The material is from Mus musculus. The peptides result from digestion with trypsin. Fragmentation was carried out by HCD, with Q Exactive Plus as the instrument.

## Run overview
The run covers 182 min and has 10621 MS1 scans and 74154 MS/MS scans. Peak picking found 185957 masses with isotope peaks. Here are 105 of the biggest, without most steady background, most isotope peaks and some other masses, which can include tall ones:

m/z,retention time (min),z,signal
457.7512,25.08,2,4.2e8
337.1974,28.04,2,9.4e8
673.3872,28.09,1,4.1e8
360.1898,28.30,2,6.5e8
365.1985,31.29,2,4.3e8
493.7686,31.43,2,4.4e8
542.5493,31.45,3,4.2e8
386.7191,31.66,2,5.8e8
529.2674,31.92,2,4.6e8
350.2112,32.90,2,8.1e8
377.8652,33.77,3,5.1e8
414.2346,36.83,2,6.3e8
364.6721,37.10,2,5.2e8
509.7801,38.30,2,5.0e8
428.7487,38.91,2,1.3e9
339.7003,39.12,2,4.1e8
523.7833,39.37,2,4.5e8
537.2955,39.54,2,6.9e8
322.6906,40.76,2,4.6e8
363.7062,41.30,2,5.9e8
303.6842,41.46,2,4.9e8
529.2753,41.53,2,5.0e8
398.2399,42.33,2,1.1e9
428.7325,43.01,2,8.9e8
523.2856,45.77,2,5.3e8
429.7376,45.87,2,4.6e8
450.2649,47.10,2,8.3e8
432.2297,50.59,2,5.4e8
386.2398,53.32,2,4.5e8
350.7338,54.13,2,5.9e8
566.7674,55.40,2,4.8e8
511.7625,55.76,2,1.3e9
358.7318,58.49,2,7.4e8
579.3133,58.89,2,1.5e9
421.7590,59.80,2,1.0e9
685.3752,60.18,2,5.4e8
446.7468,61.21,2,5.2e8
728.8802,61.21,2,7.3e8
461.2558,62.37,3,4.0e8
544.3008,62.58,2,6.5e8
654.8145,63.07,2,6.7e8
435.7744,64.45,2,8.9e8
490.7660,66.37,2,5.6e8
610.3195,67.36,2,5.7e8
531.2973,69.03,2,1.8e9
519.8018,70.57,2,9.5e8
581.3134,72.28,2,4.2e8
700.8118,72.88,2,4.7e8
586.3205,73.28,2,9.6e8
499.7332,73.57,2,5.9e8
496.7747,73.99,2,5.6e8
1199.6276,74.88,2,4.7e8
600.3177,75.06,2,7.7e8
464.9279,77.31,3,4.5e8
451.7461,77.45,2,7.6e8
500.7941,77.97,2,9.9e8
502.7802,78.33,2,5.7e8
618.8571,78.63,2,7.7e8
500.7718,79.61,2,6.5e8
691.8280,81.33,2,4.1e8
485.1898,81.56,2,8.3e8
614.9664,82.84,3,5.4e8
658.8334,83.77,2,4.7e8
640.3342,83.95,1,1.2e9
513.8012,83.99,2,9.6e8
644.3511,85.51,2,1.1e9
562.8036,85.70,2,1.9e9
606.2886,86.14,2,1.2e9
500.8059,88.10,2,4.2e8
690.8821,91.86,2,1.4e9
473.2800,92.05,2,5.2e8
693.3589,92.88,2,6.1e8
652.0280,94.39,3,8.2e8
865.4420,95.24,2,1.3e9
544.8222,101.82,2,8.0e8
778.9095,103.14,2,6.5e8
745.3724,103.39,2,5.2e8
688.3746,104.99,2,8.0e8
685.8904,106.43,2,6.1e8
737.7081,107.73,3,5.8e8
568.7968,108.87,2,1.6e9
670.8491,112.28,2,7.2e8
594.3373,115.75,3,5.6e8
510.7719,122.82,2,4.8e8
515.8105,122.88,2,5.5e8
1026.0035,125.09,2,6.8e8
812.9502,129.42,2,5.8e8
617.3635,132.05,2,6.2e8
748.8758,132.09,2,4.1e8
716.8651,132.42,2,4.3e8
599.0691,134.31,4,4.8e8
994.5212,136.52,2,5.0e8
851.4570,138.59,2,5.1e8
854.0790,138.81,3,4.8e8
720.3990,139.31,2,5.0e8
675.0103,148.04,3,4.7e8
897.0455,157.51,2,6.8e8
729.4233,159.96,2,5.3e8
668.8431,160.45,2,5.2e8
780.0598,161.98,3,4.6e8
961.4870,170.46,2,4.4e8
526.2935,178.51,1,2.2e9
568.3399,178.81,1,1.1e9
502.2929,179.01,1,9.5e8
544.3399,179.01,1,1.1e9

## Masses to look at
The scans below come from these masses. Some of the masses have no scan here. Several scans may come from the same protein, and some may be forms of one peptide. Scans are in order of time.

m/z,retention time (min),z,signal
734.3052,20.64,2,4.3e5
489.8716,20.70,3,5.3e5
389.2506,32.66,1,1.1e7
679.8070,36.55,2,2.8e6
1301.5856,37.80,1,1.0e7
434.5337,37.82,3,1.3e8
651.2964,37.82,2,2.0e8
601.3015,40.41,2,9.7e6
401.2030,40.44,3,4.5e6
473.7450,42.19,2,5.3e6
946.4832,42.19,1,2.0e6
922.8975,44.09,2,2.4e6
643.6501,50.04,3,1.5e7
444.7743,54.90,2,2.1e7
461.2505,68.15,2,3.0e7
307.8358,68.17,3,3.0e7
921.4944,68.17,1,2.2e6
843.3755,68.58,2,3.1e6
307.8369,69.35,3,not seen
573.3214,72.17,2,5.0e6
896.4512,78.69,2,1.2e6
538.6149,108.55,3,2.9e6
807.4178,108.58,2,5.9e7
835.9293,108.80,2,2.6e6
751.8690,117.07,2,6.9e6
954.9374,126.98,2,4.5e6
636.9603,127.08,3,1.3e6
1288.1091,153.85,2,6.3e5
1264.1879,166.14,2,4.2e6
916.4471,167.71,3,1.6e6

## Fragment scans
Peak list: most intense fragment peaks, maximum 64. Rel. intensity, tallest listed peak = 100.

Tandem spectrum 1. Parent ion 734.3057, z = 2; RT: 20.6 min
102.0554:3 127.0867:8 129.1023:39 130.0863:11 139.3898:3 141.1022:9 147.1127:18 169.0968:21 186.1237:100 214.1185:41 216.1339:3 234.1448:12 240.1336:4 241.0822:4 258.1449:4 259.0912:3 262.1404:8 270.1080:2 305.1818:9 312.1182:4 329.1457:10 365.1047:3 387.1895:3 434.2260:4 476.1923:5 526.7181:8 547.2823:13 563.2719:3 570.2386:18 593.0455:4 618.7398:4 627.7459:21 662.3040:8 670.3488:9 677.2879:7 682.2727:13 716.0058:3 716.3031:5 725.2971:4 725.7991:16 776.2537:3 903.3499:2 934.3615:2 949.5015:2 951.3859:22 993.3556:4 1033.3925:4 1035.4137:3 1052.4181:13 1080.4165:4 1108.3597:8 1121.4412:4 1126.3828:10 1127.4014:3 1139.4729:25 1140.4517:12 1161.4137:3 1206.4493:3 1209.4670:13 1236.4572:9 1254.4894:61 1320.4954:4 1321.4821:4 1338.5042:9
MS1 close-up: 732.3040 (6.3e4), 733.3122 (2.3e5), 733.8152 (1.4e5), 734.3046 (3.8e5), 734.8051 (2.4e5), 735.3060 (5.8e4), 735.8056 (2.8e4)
Peptide matches:
1. NVDSTC[Carbamidomethyl]EDREDK: 99%
Interpreted peaks:
186.1237 a2
1254.4894 y10
214.1185 b2
129.1023 y1-H2O
1139.4729 y9
951.3859 y7
627.7459 y10^2
570.2386 y9^2
147.1127 y1
725.7991 precursor-NH3^2
1052.4181 y8
547.2823 y4
130.0863 y1-NH3
329.1457 b3
1236.4572 y10-H2O
526.7181 y8^2
662.3040 y5
262.1404 y2
677.2879 y11^2
476.1923 y7^2
725.2971 precursor-H2O^2
618.7398 y10-H2O^2
1121.4412 y9-H2O
312.1182 b3-NH3
1321.4821 b11
102.0554 imm. E
1035.4137 y8-NH3
1206.4493 b10
934.3615 y7-NH3

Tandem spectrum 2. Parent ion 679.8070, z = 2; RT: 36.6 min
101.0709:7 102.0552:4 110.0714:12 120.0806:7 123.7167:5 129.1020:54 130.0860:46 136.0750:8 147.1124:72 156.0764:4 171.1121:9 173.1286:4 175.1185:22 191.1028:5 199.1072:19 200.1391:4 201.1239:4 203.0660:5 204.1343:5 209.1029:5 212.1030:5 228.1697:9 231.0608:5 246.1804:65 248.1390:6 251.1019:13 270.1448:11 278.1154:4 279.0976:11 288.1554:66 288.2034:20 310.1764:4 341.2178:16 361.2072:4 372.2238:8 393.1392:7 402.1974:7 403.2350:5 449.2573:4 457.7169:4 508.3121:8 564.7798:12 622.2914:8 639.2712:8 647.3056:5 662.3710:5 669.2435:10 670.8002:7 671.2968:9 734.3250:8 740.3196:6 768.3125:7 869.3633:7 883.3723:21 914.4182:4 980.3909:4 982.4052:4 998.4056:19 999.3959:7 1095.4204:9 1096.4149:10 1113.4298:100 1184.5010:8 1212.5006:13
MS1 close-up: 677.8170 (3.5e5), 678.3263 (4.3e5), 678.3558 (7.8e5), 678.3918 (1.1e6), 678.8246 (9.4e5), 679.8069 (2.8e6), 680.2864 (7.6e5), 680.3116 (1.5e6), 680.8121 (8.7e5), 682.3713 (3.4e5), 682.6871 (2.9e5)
Peptide matches:
1. DDTLH[Carbamidomethyl]ETEDVK: 75%
2. something unlisted: 25%
Interpreted peaks:
1113.4298 b9
147.1124 y1
246.1804 y2
129.1020 y1-H2O
130.0860 y1-NH3
998.4056 b8
1212.5006 b10
110.0714 imm. H
564.7798 y9^2
1096.4149 b9-H2O 13C
228.1697 y2-H2O
1095.4204 b9-H2O
671.2968 precursor-NH3^2
639.2712 b5
1184.5010 a10
622.2914 y10^2
768.3125 b6
869.3633 b7
670.8002 precursor-H2O^2
740.3196 a6
231.0608 b2
203.0660 a2
980.3909 b8-H2O
361.2072 y3
102.0552 imm. E
457.7169 y7^2
914.4182 y7

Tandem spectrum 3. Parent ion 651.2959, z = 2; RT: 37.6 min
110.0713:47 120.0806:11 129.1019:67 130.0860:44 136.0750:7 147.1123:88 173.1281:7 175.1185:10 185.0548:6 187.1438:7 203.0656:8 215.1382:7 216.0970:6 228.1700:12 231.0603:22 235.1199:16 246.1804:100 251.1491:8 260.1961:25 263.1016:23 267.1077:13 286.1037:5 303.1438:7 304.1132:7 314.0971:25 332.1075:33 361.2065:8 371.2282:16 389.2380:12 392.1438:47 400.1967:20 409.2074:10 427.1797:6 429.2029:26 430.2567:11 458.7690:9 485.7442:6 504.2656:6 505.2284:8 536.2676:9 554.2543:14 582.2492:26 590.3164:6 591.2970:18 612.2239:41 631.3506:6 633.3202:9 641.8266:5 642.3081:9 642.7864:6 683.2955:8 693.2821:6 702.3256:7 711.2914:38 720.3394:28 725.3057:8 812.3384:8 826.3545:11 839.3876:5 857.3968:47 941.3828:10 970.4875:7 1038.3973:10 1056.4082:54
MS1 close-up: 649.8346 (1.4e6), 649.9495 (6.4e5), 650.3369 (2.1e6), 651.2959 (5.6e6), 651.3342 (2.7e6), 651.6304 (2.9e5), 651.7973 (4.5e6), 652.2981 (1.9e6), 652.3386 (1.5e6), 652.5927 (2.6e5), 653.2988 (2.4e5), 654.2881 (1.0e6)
Peptide matches:
1. DDTLHETEDVK: 99%
Interpreted peaks:
246.1804 y2
147.1123 y1
129.1019 y1-H2O
1056.4082 b9
110.0713 imm. H
857.3968 y7
130.0860 y1-NH3
711.2914 b6
332.1075 b3
720.3394 y6
429.2029 y7^2
582.2492 b5
314.0971 b3-H2O
231.0603 b2
591.2970 y5
554.2543 a5
267.1077 int HE
228.1700 y2-H2O
1038.3973 b9-H2O
941.3828 b8
536.2676 y9^2
812.3384 b7
203.0656 a2
251.1491 int LH
683.2955 a6
361.2065 y3
304.1132 a3
702.3256 y6-H2O
187.1438 int TL-CO
215.1382 int TL
970.4875 y8
642.7864 precursor-NH3^2
427.1797 b4-H2O
485.7442 y8^2
693.2821 b6-H2O
839.3876 y7-H2O

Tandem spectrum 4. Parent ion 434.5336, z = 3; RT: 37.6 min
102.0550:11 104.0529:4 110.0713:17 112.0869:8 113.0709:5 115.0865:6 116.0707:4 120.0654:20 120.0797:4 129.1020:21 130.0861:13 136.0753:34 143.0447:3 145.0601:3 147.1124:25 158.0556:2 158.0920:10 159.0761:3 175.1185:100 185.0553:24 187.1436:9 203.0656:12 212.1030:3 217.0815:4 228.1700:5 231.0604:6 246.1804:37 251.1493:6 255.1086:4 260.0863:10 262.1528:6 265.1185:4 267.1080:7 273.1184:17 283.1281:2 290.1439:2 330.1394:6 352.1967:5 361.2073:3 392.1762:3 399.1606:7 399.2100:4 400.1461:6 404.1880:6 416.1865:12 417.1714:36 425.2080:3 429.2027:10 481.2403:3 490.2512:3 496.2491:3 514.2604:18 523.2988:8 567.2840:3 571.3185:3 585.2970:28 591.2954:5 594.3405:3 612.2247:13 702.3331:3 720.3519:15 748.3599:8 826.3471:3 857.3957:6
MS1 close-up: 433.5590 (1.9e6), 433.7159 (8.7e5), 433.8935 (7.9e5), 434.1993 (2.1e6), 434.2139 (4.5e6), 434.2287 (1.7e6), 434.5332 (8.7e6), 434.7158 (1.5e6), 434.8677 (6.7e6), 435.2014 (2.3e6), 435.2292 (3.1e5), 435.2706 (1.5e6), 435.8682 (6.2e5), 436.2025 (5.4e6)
Same neutral mass as scan 3, at another charge and at about the same time. Shared peaks include scan 3's b2, y1, y2, y3, y5, y7 and y7^2.
Peptide matches:
1. DDTLHETEDVK: 99%
Interpreted peaks:
246.1804 y2
147.1124 y1
129.1020 y1-H2O
110.0713 imm. H
130.0861 y1-NH3
203.0656 a2
102.0550 imm. E
429.2027 y7^2
231.0604 b2
857.3957 y7
352.1967 int TLH
591.2954 y5
228.1700 y2-H2O
702.3331 y6-H2O
490.2512 y4
361.2073 y3
481.2403 int TLHE

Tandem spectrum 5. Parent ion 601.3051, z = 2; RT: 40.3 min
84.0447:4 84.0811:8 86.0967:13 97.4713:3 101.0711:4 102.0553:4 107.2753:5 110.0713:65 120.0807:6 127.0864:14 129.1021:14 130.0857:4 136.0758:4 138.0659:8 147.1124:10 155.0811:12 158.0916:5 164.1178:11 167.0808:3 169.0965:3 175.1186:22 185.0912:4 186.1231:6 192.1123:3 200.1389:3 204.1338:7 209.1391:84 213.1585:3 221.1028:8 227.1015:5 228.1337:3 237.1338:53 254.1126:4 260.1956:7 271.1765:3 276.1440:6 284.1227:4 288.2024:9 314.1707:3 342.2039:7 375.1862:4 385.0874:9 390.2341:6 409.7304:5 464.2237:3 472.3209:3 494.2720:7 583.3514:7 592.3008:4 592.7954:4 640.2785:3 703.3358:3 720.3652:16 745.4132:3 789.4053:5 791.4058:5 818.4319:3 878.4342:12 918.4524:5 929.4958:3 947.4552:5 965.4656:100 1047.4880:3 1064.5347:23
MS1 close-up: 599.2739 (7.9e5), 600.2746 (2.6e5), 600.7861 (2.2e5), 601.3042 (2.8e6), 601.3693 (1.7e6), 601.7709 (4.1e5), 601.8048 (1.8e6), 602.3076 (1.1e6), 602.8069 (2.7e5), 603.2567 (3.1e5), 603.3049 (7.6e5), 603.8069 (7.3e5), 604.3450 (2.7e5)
Peptide matches:
1. HVSSAPEFATR: 90%
Interpreted peaks:
965.4656 y9
209.1391 a2
110.0713 imm. H
237.1338 b2
1064.5347 y10
175.1186 y1
720.3652 y6
878.4342 y8
494.2720 y4
120.0807 imm. F
791.4058 y7
158.0916 y1-NH3
947.4552 y9-H2O
227.1015 int PE
592.3008 precursor-H2O^2
102.0553 imm. E
84.0447 imm. E-H2O
464.2237 b5-H2O
703.3358 y6-NH3
169.0965 int AP

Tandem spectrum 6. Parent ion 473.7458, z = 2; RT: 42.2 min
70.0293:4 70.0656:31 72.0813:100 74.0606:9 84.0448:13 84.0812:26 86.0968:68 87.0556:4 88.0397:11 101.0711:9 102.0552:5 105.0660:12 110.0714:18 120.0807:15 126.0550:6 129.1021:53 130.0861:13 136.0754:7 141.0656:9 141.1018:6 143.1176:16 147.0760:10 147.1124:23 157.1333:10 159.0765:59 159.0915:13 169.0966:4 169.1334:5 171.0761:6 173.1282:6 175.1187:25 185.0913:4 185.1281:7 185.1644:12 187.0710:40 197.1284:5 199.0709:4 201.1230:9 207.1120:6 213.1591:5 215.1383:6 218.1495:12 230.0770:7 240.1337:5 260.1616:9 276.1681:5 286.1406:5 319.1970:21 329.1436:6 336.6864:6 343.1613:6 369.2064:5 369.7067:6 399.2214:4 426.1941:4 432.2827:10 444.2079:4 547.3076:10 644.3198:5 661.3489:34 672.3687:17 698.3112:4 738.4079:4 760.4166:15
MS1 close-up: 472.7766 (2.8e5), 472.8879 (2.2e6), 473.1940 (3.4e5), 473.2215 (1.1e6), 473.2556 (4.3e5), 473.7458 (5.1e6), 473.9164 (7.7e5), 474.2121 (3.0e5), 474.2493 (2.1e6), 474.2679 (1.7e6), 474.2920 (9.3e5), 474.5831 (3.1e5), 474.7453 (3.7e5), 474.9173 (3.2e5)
Peptide matches:
1. DAVNN[Deamidated]ITAK: 95%
Interpreted peaks:
72.0813 imm. V
86.0968 imm. L/I
159.0765 a2
129.1021 y1-H2O
187.0710 b2
661.3489 y6
84.0812 imm. K-NH3
147.1124 y1
319.1970 y3
760.4166 y7
130.0861 y1-NH3
218.1495 y2
88.0397 a1
432.2827 y4
547.3076 y5
201.1230 y2-NH3
74.0606 imm. T
230.0770 int NN[Deamidated]
329.1436 int VNN[Deamidated]
215.1383 int IT
343.1613 int NN[Deamidated]I
197.1284 int IT-H2O
644.3198 y6-NH3
286.1406 b3
87.0556 imm. N
444.2079 int NN[Deamidated]IT

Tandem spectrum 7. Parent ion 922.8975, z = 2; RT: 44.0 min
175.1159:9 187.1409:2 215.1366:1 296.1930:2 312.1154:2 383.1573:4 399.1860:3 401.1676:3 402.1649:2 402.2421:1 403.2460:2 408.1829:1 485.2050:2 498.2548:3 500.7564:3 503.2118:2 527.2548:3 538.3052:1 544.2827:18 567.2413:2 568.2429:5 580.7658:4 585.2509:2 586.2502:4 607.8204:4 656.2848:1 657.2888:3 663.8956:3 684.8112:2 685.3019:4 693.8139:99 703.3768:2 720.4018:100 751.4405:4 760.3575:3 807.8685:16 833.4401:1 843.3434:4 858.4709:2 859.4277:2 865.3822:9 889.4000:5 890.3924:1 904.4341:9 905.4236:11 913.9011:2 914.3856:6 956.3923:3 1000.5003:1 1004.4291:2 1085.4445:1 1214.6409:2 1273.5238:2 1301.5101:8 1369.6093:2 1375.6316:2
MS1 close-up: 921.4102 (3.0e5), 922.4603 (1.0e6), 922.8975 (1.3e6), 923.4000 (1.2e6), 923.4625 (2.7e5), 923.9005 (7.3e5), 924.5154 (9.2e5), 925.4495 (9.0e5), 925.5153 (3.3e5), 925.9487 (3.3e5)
Peptide matches:
1. DDLDPERN[Deamidated]ESEPGSQR: 99%
Interpreted peaks:
693.8139 y12^2
544.2827 y5
807.8685 y14^2
865.3822 y15^2
175.1159 y1
1301.5101 b11
914.3856 precursor-NH3^2
889.4000 y8
685.3019 y12-NH3^2
580.7658 y10^2
527.2548 y5-NH3
760.3575 y7
956.3923 b8
1004.4291 y9
684.8112 y12-H2O^2
1085.4445 b9

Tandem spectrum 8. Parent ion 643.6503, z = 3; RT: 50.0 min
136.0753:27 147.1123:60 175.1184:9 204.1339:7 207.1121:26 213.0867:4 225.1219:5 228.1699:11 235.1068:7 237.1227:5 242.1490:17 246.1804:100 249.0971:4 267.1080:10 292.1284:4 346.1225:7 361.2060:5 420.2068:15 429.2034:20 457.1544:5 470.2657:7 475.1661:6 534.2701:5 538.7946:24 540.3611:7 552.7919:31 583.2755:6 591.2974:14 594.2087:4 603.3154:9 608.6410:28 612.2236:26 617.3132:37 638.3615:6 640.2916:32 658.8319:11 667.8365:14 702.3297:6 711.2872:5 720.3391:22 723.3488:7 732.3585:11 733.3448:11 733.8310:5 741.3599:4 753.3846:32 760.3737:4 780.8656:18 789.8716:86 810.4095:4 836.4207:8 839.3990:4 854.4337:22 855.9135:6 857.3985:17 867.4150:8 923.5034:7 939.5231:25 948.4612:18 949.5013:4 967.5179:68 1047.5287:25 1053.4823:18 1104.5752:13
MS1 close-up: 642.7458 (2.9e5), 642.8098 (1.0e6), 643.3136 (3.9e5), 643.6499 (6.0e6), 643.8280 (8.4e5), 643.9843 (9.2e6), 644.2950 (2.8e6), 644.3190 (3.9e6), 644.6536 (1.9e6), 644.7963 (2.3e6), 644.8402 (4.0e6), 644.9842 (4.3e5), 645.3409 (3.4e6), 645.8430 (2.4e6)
Peptide matches:
1. [Carbamidomethyl]-LGLMRDDTLHETEDVK: 35%
2. something unlisted: 65%
Interpreted peaks:
246.1804 y2
147.1123 y1
720.3391 y6
429.2034 y7^2
857.3985 y7
591.2974 y5
228.1699 y2-H2O
346.1225 int TED
475.1661 int ETED
702.3297 y6-H2O
361.2060 y3

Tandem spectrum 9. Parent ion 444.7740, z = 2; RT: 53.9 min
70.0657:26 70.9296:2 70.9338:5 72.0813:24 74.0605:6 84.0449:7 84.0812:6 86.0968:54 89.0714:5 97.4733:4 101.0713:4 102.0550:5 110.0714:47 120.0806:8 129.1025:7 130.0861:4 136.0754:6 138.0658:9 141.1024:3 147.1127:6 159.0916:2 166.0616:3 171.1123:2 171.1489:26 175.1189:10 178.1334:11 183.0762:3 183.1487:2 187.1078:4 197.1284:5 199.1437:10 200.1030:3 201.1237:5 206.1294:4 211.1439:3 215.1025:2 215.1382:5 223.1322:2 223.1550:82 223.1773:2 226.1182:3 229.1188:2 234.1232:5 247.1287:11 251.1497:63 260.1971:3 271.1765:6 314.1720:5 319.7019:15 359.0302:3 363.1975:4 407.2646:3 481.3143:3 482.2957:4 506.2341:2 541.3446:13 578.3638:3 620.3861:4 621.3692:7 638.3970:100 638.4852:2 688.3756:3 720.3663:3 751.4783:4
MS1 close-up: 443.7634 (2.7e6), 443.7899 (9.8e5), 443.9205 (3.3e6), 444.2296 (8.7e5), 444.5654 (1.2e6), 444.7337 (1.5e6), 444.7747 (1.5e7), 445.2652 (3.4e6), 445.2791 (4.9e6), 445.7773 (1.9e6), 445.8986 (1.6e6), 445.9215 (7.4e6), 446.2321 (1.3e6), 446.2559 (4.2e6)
Peptide matches:
1. HLPPLVGR: 98%
Interpreted peaks:
638.3970 y6
223.1550 a2
251.1497 b2
86.0968 imm. L/I
110.0714 imm. H
70.0657 imm. P
72.0813 imm. V
319.7019 y6^2
541.3446 y5
175.1189 y1
621.3692 y6-NH3
271.1765 y5^2
751.4783 y7
407.2646 int PPLV
211.1439 int LP
183.1487 int LP-CO
223.1322 b4^2

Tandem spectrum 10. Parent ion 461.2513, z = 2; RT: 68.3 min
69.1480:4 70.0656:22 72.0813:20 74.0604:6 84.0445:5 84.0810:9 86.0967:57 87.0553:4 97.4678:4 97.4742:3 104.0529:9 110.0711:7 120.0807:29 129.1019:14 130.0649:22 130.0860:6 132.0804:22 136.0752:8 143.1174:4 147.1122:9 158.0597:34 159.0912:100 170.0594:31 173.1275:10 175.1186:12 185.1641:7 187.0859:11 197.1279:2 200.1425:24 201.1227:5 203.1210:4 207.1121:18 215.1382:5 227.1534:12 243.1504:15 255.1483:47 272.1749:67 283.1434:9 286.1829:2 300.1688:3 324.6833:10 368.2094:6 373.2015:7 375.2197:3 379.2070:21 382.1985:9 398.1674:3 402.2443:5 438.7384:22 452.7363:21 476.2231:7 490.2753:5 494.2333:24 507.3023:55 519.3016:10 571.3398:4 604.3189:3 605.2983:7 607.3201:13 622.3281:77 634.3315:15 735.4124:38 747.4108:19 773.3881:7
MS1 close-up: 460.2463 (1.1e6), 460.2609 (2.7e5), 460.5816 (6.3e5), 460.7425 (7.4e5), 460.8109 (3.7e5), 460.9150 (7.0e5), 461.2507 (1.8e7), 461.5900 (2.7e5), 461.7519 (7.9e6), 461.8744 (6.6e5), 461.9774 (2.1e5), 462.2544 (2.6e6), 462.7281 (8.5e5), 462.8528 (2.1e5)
Peptide matches:
1. WLDGFRK: 95%
Interpreted peaks:
159.0912 imm. W
622.3281 y5
272.1749 a2
86.0967 imm. L/I
507.3023 y4
735.4124 y6
120.0807 imm. F
452.7363 precursor-NH3^2
129.1019 y1-H2O
84.0810 imm. K-NH3
147.1122 y1
605.2983 y5-NH3
476.2231 int DGFR
130.0860 y1-NH3
368.2094 y6^2
490.2753 y4-NH3
300.1688 b2
604.3189 y5-H2O
286.1829 y2-NH3

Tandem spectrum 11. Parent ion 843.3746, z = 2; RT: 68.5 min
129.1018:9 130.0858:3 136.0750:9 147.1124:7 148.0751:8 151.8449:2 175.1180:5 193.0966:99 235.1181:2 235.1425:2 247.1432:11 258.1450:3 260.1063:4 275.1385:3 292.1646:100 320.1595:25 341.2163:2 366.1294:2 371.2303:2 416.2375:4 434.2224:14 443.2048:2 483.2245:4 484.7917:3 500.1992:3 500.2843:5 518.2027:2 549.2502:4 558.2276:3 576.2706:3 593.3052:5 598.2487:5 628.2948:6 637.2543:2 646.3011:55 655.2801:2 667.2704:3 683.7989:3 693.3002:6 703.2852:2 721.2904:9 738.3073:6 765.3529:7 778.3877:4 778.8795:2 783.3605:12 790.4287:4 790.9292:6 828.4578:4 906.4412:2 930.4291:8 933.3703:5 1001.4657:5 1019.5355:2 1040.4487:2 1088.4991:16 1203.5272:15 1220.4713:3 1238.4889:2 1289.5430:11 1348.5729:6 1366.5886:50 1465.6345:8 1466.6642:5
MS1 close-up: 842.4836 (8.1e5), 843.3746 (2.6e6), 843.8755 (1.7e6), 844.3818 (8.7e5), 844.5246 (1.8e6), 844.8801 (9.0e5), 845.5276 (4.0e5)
Peptide matches:
1. [Carbamidomethyl]-YVYDSAFHPDTGEK: 70%
2. something unlisted: 30%
Interpreted peaks:
292.1646 a2
193.0966 a1
646.3011 y6
1366.5886 y12
320.1595 b2
1088.4991 y10
1203.5272 y11
434.2224 y4
783.3605 y7
129.1018 y1-H2O
136.0750 imm. Y
930.4291 y8
147.1124 y1
765.3529 y7-H2O
1348.5729 y12-H2O
738.3073 b6-H2O
628.2948 y6-H2O
598.2487 b4
1001.4657 y9
483.2245 b3
549.2502 y5
667.2704 b5-H2O
500.1992 int PDTGE
683.7989 y12^2
258.1450 y2-H2O
130.0858 y1-NH3
443.2048 int SAFH
235.1181 int HP
1040.4487 b8
366.1294 int YDS

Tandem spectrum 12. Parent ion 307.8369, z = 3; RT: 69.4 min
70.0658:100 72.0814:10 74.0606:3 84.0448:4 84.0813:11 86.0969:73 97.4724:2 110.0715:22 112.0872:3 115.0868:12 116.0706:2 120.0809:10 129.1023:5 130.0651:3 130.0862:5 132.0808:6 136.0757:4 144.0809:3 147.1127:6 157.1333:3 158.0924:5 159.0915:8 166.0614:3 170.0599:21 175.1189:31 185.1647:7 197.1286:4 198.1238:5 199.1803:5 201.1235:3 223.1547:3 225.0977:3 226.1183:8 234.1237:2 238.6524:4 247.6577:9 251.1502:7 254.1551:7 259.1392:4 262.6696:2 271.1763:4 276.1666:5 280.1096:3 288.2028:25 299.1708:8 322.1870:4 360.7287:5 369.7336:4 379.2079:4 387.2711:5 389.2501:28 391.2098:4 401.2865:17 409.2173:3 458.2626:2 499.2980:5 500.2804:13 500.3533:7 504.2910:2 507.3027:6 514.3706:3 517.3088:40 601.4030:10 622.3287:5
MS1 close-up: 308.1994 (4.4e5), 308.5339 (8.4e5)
Same neutral mass as scan 10, at another charge. Shared peaks include that scan's y1, y4 and y5.
Peptide matches:
1. WLDGFRK: 90%
Interpreted peaks:
86.0969 imm. L/I
84.0813 imm. K-NH3
120.0809 imm. F
159.0915 imm. W
254.1551 y4^2
507.3027 y4
147.1127 y1
130.0862 y1-NH3
622.3287 y5
129.1023 y1-H2O
112.0872 imm. R-NH3
74.0606 y1^2
Likely interfering peptide: ALHSLLLR, charge 3, m/z 308.20; its peaks: y1 175.1189, y2 288.2028, b3 322.1870, y3 401.2865, b4 409.2173, y4 514.3706, y5 601.4030

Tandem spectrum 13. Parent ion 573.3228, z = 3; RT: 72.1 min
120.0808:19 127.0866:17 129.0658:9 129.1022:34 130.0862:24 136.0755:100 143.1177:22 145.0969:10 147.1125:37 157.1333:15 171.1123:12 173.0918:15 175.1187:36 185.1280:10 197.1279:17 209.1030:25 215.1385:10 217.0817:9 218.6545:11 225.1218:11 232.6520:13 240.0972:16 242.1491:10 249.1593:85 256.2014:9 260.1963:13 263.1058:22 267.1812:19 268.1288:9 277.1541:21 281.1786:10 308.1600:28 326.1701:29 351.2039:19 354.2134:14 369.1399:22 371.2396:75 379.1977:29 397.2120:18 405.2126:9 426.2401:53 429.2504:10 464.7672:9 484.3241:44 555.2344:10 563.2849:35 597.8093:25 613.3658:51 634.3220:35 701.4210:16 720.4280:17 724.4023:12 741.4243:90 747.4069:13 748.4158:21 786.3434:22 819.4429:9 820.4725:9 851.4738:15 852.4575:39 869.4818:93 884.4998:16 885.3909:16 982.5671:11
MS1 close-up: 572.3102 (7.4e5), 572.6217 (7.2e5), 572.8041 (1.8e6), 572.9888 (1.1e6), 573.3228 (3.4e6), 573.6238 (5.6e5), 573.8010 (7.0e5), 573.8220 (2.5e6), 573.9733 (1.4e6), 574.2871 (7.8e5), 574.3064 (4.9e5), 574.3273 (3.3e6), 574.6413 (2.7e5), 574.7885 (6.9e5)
Peptide matches: none found

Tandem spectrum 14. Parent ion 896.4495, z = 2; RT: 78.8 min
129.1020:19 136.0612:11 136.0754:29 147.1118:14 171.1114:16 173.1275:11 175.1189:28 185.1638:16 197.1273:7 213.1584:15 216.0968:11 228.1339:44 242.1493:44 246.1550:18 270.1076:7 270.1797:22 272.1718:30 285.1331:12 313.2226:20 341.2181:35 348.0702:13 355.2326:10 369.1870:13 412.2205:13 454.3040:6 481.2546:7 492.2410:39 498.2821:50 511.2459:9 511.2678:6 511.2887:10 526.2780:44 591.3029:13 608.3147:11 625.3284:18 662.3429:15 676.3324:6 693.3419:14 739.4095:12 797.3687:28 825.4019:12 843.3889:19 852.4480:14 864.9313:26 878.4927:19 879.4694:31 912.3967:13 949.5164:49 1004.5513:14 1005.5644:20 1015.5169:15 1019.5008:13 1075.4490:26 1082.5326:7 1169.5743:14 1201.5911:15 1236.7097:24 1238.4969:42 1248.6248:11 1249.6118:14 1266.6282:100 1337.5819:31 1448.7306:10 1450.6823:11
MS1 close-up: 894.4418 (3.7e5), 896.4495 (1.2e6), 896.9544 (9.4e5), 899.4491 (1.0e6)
Peptide matches:
1. AVAFHPSGSLYAVGSNSK: 90%
Interpreted peaks:
1266.6282 y13
498.2821 a5
526.2780 b5
228.1339 int AVG
242.1493 b3
492.2410 y5
136.0754 imm. Y
129.1020 y1-H2O
171.1114 b2
662.3429 y7
1201.5911 b12
1249.6118 y13-NH3
693.3419 y14-H2O^2
147.1118 y1
1169.5743 y12
591.3029 y6
825.4019 y8
1248.6248 y13-H2O
1082.5326 y11

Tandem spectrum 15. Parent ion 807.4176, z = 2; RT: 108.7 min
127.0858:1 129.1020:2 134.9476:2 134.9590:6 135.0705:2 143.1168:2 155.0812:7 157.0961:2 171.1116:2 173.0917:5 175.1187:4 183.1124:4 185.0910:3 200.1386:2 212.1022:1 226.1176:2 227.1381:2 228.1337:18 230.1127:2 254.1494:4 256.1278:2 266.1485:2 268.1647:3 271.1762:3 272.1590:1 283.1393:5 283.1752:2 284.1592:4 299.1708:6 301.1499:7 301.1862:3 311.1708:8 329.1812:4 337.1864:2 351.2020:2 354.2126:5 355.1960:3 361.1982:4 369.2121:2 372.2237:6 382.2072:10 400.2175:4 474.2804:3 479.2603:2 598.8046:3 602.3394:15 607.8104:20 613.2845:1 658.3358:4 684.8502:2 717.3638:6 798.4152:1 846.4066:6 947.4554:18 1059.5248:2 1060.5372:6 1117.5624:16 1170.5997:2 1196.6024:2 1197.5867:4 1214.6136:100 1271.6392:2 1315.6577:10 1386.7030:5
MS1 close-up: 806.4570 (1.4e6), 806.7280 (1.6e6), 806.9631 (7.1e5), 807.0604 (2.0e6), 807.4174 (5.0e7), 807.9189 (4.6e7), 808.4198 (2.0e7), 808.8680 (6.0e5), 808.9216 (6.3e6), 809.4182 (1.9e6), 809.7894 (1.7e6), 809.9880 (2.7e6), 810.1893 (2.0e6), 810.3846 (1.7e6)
Peptide matches:
1. AGVATPGLTEDQLWR: 99%
Interpreted peaks:
1214.6136 y10
607.8104 y10^2
947.4554 y7
228.1337 b3
1117.5624 y9
602.3394 y4
382.2072 b5-H2O
1315.6577 y11
155.0812 int PG
372.2237 a5
717.3638 y5
1060.5372 y8
846.4066 y6
299.1708 b4
1386.7030 y12
173.0917 int AT
400.2175 b5
175.1187 y1
254.1494 int VAT-H2O
658.3358 y11^2
361.1982 y2
329.1812 int GVAT
1197.5867 y10-NH3
598.8046 y10-H2O^2
271.1762 a4
268.1647 int PGL
474.2804 y3
200.1386 a3
129.1020 int GV-CO
684.8502 y12-H2O^2
479.2603 b6-H2O
171.1116 int VA
1196.6024 y10-H2O
157.0961 int GV
143.1168 int VA-CO
256.1278 int TPG
369.2121 int VATP
613.2845 int PGLTED
127.0858 int PG-CO
272.1590 int VAT
798.4152 precursor-H2O^2

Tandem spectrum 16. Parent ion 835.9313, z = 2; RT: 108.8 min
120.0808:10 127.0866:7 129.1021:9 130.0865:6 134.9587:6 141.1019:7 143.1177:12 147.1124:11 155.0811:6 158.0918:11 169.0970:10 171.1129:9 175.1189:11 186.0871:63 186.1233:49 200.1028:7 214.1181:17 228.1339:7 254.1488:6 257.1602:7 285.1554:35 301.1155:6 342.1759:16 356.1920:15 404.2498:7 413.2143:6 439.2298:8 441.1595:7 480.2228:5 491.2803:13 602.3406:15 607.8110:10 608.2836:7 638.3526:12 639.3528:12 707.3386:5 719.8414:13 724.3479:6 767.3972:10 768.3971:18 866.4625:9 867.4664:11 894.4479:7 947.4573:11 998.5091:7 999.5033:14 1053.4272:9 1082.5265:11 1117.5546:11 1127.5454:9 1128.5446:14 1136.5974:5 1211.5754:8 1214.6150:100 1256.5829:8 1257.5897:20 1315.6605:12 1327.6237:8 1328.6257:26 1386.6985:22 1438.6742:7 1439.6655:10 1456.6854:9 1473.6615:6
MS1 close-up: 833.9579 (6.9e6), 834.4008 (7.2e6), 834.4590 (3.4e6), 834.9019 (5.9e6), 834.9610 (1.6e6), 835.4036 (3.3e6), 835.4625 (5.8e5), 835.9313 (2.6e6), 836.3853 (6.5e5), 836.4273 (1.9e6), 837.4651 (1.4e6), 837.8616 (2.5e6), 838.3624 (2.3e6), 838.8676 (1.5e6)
Against scan 15, the neutral mass is about 57.03 Da heavier. Shared peaks include that scan's y1, y4, y7, y9, y10, y10^2, y11 and y12. Shifted by that mass: scan 15's b3 to 285.1554, b4 to 356.1920.
Peptide matches:
1. [Carbamidomethyl]-AGVATPGLTEDQLWR: 75%
2. something unlisted: 25%
Interpreted peaks:
1214.6150 y10
186.0871 b2
285.1554 b3
1386.6985 y12
602.3406 y4
356.1920 b4
1315.6605 y11
947.4573 y7
158.0918 a2
1117.5546 y9
175.1189 y1
607.8110 y10^2
439.2298 b5-H2O
257.1602 a3
228.1339 int GVA

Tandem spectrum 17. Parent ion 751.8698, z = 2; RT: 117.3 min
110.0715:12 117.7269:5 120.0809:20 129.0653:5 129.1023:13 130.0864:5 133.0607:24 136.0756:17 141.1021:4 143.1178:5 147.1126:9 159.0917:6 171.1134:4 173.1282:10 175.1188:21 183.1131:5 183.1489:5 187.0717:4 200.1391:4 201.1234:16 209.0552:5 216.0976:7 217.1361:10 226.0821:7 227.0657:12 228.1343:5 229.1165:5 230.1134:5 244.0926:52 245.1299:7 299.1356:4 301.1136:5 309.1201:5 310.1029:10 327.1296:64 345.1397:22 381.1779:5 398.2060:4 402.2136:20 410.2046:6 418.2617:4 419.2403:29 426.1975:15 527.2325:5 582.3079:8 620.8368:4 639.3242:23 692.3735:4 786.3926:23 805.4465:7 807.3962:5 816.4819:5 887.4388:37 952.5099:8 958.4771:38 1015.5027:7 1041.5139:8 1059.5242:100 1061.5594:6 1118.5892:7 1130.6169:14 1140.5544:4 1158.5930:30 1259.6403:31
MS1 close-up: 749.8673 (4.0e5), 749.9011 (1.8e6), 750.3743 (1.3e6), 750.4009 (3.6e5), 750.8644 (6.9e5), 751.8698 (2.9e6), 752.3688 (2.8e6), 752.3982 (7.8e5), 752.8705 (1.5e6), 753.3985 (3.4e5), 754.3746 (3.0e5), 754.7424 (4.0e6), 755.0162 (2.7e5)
Peptide matches:
1. N[Deamidated]QTVTATFGYPFR: 80%
2. NQ[Deamidated]TVTATFGYPFR: 15%
These differ only in where the modification sits.
Interpreted peaks (best match):
1059.5242 y9
327.1296 b3-H2O
244.0926 b2
958.4771 y8
887.4388 y7
1259.6403 y11
1158.5930 y10
419.2403 y3
786.3926 y6
639.3242 y5
345.1397 b3
175.1188 y1
402.2136 y3-NH3
120.0809 imm. F
136.0756 imm. Y
201.1234 int TV
426.1975 b4-H2O
227.0657 b2-NH3
173.1282 int TV-CO
582.3079 y4
1041.5139 y9-H2O
226.0821 b2-H2O
216.0976 a2
245.1299 int PF
183.1131 int TV-H2O
230.1134 int QT

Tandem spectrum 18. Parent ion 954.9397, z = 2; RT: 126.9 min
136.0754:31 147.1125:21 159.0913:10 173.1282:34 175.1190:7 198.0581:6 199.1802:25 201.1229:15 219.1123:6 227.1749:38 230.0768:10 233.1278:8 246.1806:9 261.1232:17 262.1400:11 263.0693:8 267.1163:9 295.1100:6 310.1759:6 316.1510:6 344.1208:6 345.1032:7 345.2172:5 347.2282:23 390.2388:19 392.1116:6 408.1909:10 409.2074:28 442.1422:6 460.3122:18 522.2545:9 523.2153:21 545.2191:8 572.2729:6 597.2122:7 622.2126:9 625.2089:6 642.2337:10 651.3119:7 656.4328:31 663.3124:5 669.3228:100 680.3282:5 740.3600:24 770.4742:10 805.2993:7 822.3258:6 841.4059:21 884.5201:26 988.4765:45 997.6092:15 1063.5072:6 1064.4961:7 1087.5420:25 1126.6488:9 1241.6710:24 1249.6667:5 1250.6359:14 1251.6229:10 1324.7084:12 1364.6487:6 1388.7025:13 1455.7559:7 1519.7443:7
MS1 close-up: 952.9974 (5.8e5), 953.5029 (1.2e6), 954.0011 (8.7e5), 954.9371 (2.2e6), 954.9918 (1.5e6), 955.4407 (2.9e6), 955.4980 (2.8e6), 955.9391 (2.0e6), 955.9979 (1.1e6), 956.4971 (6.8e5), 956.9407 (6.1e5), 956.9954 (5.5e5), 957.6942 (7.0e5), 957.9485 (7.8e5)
Peptide matches:
1. SLDNDNYVFTAPYFN[Deamidated]K: 99%
Interpreted peaks:
669.3228 y5
988.4765 y8
173.1282 a2
136.0754 imm. Y
409.2074 y3
1087.5420 y9
740.3600 y6
841.4059 y7
523.2153 int PYFN[Deamidated]
147.1125 y1
261.1232 int PY
201.1229 b2
262.1400 y2
230.0768 int DN
408.1909 int PYF
642.2337 b6-NH3
233.1278 int PY-CO
545.2191 b5
805.2993 b7-NH3
345.1032 int DND
572.2729 y4
316.1510 b3
1364.6487 y11
344.1208 int NDN
822.3258 b7

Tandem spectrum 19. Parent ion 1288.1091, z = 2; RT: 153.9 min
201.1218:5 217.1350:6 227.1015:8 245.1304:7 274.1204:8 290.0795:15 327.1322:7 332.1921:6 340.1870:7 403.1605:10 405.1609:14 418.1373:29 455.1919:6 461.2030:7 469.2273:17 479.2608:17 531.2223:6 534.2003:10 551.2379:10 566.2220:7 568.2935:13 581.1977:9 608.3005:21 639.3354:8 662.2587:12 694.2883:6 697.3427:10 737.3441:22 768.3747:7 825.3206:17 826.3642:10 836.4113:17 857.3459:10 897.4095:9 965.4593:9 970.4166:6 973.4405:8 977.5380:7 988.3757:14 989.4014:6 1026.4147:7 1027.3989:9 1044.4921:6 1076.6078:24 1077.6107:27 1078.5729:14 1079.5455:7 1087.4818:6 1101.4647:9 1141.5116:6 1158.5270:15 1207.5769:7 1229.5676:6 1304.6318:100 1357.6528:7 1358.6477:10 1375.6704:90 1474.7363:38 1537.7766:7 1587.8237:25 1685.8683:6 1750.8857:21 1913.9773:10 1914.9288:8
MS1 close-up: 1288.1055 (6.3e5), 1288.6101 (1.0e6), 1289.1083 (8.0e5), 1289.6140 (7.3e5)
Peptide matches:
1. MLC[Carbamidomethyl]EQYYLVAPELEVEEFNAK: 99%
Interpreted peaks:
1304.6318 y11
1375.6704 y12
1474.7363 y13
418.1373 int C[Carbamidomethyl]EQ
1587.8237 y14
737.3441 y6
608.3005 y5
1750.8857 y15
836.4113 y7
479.2608 y4
469.2273 int PELE
825.3206 b6
290.0795 int C[Carbamidomethyl]E
405.1609 b3
988.3757 b7
568.2935 int PELEV
662.2587 b5
534.2003 b4
1358.6477 y12-NH3
403.1605 int LC[Carbamidomethyl]E
581.1977 int C[Carbamidomethyl]EQY
965.4593 y8
1101.4647 b8
227.1015 int PE
274.1204 int LC[Carbamidomethyl]
245.1304 b2
1207.5769 y10
340.1870 int PEL
327.1322 int YY
1357.6528 y12-H2O
531.2223 int LC[Carbamidomethyl]EQ
332.1921 y3
217.1350 a2
455.1919 int QYY
201.1218 y2-NH3

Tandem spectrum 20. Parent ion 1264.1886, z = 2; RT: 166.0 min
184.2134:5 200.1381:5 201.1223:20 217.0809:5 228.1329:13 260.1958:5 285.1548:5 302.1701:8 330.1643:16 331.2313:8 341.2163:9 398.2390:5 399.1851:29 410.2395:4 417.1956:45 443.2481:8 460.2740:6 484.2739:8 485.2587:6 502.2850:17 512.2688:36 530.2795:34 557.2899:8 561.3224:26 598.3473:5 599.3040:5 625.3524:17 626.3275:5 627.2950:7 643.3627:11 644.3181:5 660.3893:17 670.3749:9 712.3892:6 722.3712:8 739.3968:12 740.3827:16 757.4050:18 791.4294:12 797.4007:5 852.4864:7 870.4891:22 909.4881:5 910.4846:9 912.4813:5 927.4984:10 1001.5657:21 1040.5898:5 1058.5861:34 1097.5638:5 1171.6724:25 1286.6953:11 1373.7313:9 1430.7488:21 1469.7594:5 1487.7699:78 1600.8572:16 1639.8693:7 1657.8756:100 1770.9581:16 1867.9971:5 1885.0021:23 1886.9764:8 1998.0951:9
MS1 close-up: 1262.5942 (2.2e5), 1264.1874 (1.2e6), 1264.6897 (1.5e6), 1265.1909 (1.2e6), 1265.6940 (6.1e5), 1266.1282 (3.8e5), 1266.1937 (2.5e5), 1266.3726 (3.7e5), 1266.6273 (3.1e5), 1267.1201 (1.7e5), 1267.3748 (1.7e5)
Peptide matches: not identified

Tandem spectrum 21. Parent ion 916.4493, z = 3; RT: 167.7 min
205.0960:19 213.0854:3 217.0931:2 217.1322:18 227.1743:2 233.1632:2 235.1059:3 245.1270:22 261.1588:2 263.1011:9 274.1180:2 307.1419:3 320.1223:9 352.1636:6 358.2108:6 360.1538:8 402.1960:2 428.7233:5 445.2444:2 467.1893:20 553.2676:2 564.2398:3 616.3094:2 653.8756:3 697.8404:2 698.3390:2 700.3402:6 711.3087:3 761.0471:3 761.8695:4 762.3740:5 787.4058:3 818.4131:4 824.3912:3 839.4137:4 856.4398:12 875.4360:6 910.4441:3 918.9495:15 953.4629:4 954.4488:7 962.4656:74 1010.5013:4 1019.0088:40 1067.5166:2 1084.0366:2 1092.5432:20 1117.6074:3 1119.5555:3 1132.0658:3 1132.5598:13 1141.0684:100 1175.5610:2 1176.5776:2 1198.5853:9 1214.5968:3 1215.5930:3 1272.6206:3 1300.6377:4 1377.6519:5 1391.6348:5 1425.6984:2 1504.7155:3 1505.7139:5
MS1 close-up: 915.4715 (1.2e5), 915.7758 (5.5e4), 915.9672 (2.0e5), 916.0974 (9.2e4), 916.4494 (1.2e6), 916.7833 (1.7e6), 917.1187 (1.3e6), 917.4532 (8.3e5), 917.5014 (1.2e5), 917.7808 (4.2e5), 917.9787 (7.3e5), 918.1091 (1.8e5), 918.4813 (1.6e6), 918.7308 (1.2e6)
Peptide matches:
1. FGFDPFISSNIQYFLDRFYTNR: 99%
Interpreted peaks:
1141.0684 y18^2
962.4656 y15^2
1019.0088 y16^2
245.1270 int PF
1092.5432 y17^2
467.1893 b4
205.0960 b2
217.1322 int PF-CO
918.9495 y14^2
1132.5598 y18-NH3^2
856.4398 y6
1198.5853 y19^2
263.1011 int FD
320.1223 int GFD
360.1538 int FDP
954.4488 y7-NH3
358.2108 int PFI
352.1636 b3
875.4360 y13^2
700.3402 y5
1377.6519 y10-NH3
428.7233 y6^2
762.3740 y11^2 13C
1505.7139 y11-NH3
1010.5013 y16-NH3^2
953.4629 y7-H2O
761.8695 y11^2
839.4137 y6-NH3
818.4131 y12^2
1300.6377 y21^2
711.3087 b6
1215.5930 y9-NH3 13C
1132.0658 y18-H2O^2
235.1059 int FD-CO
213.0854 int DP
1214.5968 y9-NH3
564.2398 b5
910.4441 precursor-H2O^3
1504.7155 y11-H2O
824.3912 b7
553.2676 y4
1067.5166 y8-NH3
616.3094 y9^2
445.2444 int PFIS
698.3390 y10^2 13C
1084.0366 y17-NH3^2
402.1960 int ISSN
261.1588 int FI
233.1632 int FI-CO
697.8404 y10^2

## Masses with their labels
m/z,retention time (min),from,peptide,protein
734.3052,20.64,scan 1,NVDSTC[Carbamidomethyl]EDREDK,Angel2
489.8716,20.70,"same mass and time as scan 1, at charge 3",NVDSTC[Carbamidomethyl]EDREDK,Angel2
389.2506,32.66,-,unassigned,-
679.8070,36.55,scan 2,DDTLH[Carbamidomethyl]ETEDVK (uncertain),"Uqcrb, if the peptide is right"
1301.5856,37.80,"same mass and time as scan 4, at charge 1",DDTLHETEDVK,Uqcrb
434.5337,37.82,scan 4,DDTLHETEDVK,Uqcrb
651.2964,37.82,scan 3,DDTLHETEDVK,Uqcrb
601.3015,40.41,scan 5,HVSSAPEFATR,Slc25a51
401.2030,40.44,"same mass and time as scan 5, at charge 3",HVSSAPEFATR,Slc25a51
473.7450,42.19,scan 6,DAVNN[Deamidated]ITAK,Cacna2d1
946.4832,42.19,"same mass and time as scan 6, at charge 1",DAVNN[Deamidated]ITAK,Cacna2d1
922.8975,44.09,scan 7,DDLDPERN[Deamidated]ESEPGSQR,Cacna2d1
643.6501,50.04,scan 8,[Carbamidomethyl]-LGLMRDDTLHETEDVK (only a guess),"Uqcrb, if the peptide is right"
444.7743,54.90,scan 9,HLPPLVGR,Sfxn3
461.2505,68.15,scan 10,WLDGFRK,Uqcrb
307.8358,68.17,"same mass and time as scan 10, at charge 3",WLDGFRK,Uqcrb
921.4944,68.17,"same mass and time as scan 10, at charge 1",WLDGFRK,Uqcrb
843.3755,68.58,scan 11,[Carbamidomethyl]-YVYDSAFHPDTGEK (uncertain),"Sfxn3, if the peptide is right"
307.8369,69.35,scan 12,WLDGFRK,Uqcrb
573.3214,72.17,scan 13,unassigned,-
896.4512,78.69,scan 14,AVAFHPSGSLYAVGSNSK,Wdr47
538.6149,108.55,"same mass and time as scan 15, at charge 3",AGVATPGLTEDQLWR,Sfxn3
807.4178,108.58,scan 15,AGVATPGLTEDQLWR,Sfxn3
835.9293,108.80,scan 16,[Carbamidomethyl]-AGVATPGLTEDQLWR (uncertain),"Sfxn3, if the peptide is right"
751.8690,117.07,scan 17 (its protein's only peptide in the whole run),N[Deamidated]QTVTATFGYPFR (site uncertain),Sypl1 (rests on one peptide)
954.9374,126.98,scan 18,SLDNDNYVFTAPYFN[Deamidated]K,Cacna2d1
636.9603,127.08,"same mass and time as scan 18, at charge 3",SLDNDNYVFTAPYFN[Deamidated]K,Cacna2d1
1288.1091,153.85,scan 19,MLC[Carbamidomethyl]EQYYLVAPELEVEEFNAK,Pdk3
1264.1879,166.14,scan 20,unassigned,-
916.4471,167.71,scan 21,FGFDPFISSNIQYFLDRFYTNR,Pdk3

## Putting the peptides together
- Scans 3, 4, 10 and 12: 2 peptides of Cytochrome b-c1 complex subunit 7 (Uqcrb, Q9D855). These scans cover residues 13-19 and 35-45 of its 111 residues. Scans 2 and 8 may belong here too.
- Scans 6, 7 and 18: 3 peptides of Voltage-dependent calcium channel subunit alpha-2/delta-1 (Cacna2d1, O08532). These scans cover residues 129-144, 320-328 and 767-782 of its 1103 residues.
- Scans 9 and 15: 2 peptides of Sideroflexin-3 (Sfxn3, Q91V61). These scans cover residues 55-69 and 170-177 of its 321 residues. Scans 11 and 16 may belong here too.
- Scans 19 and 21: 2 peptides of [Pyruvate dehydrogenase (acetyl-transferring)] kinase isozyme 3, mitochondrial (Pdk3, Q922H2). These scans cover residues 137-158 and 206-226 of its 415 residues.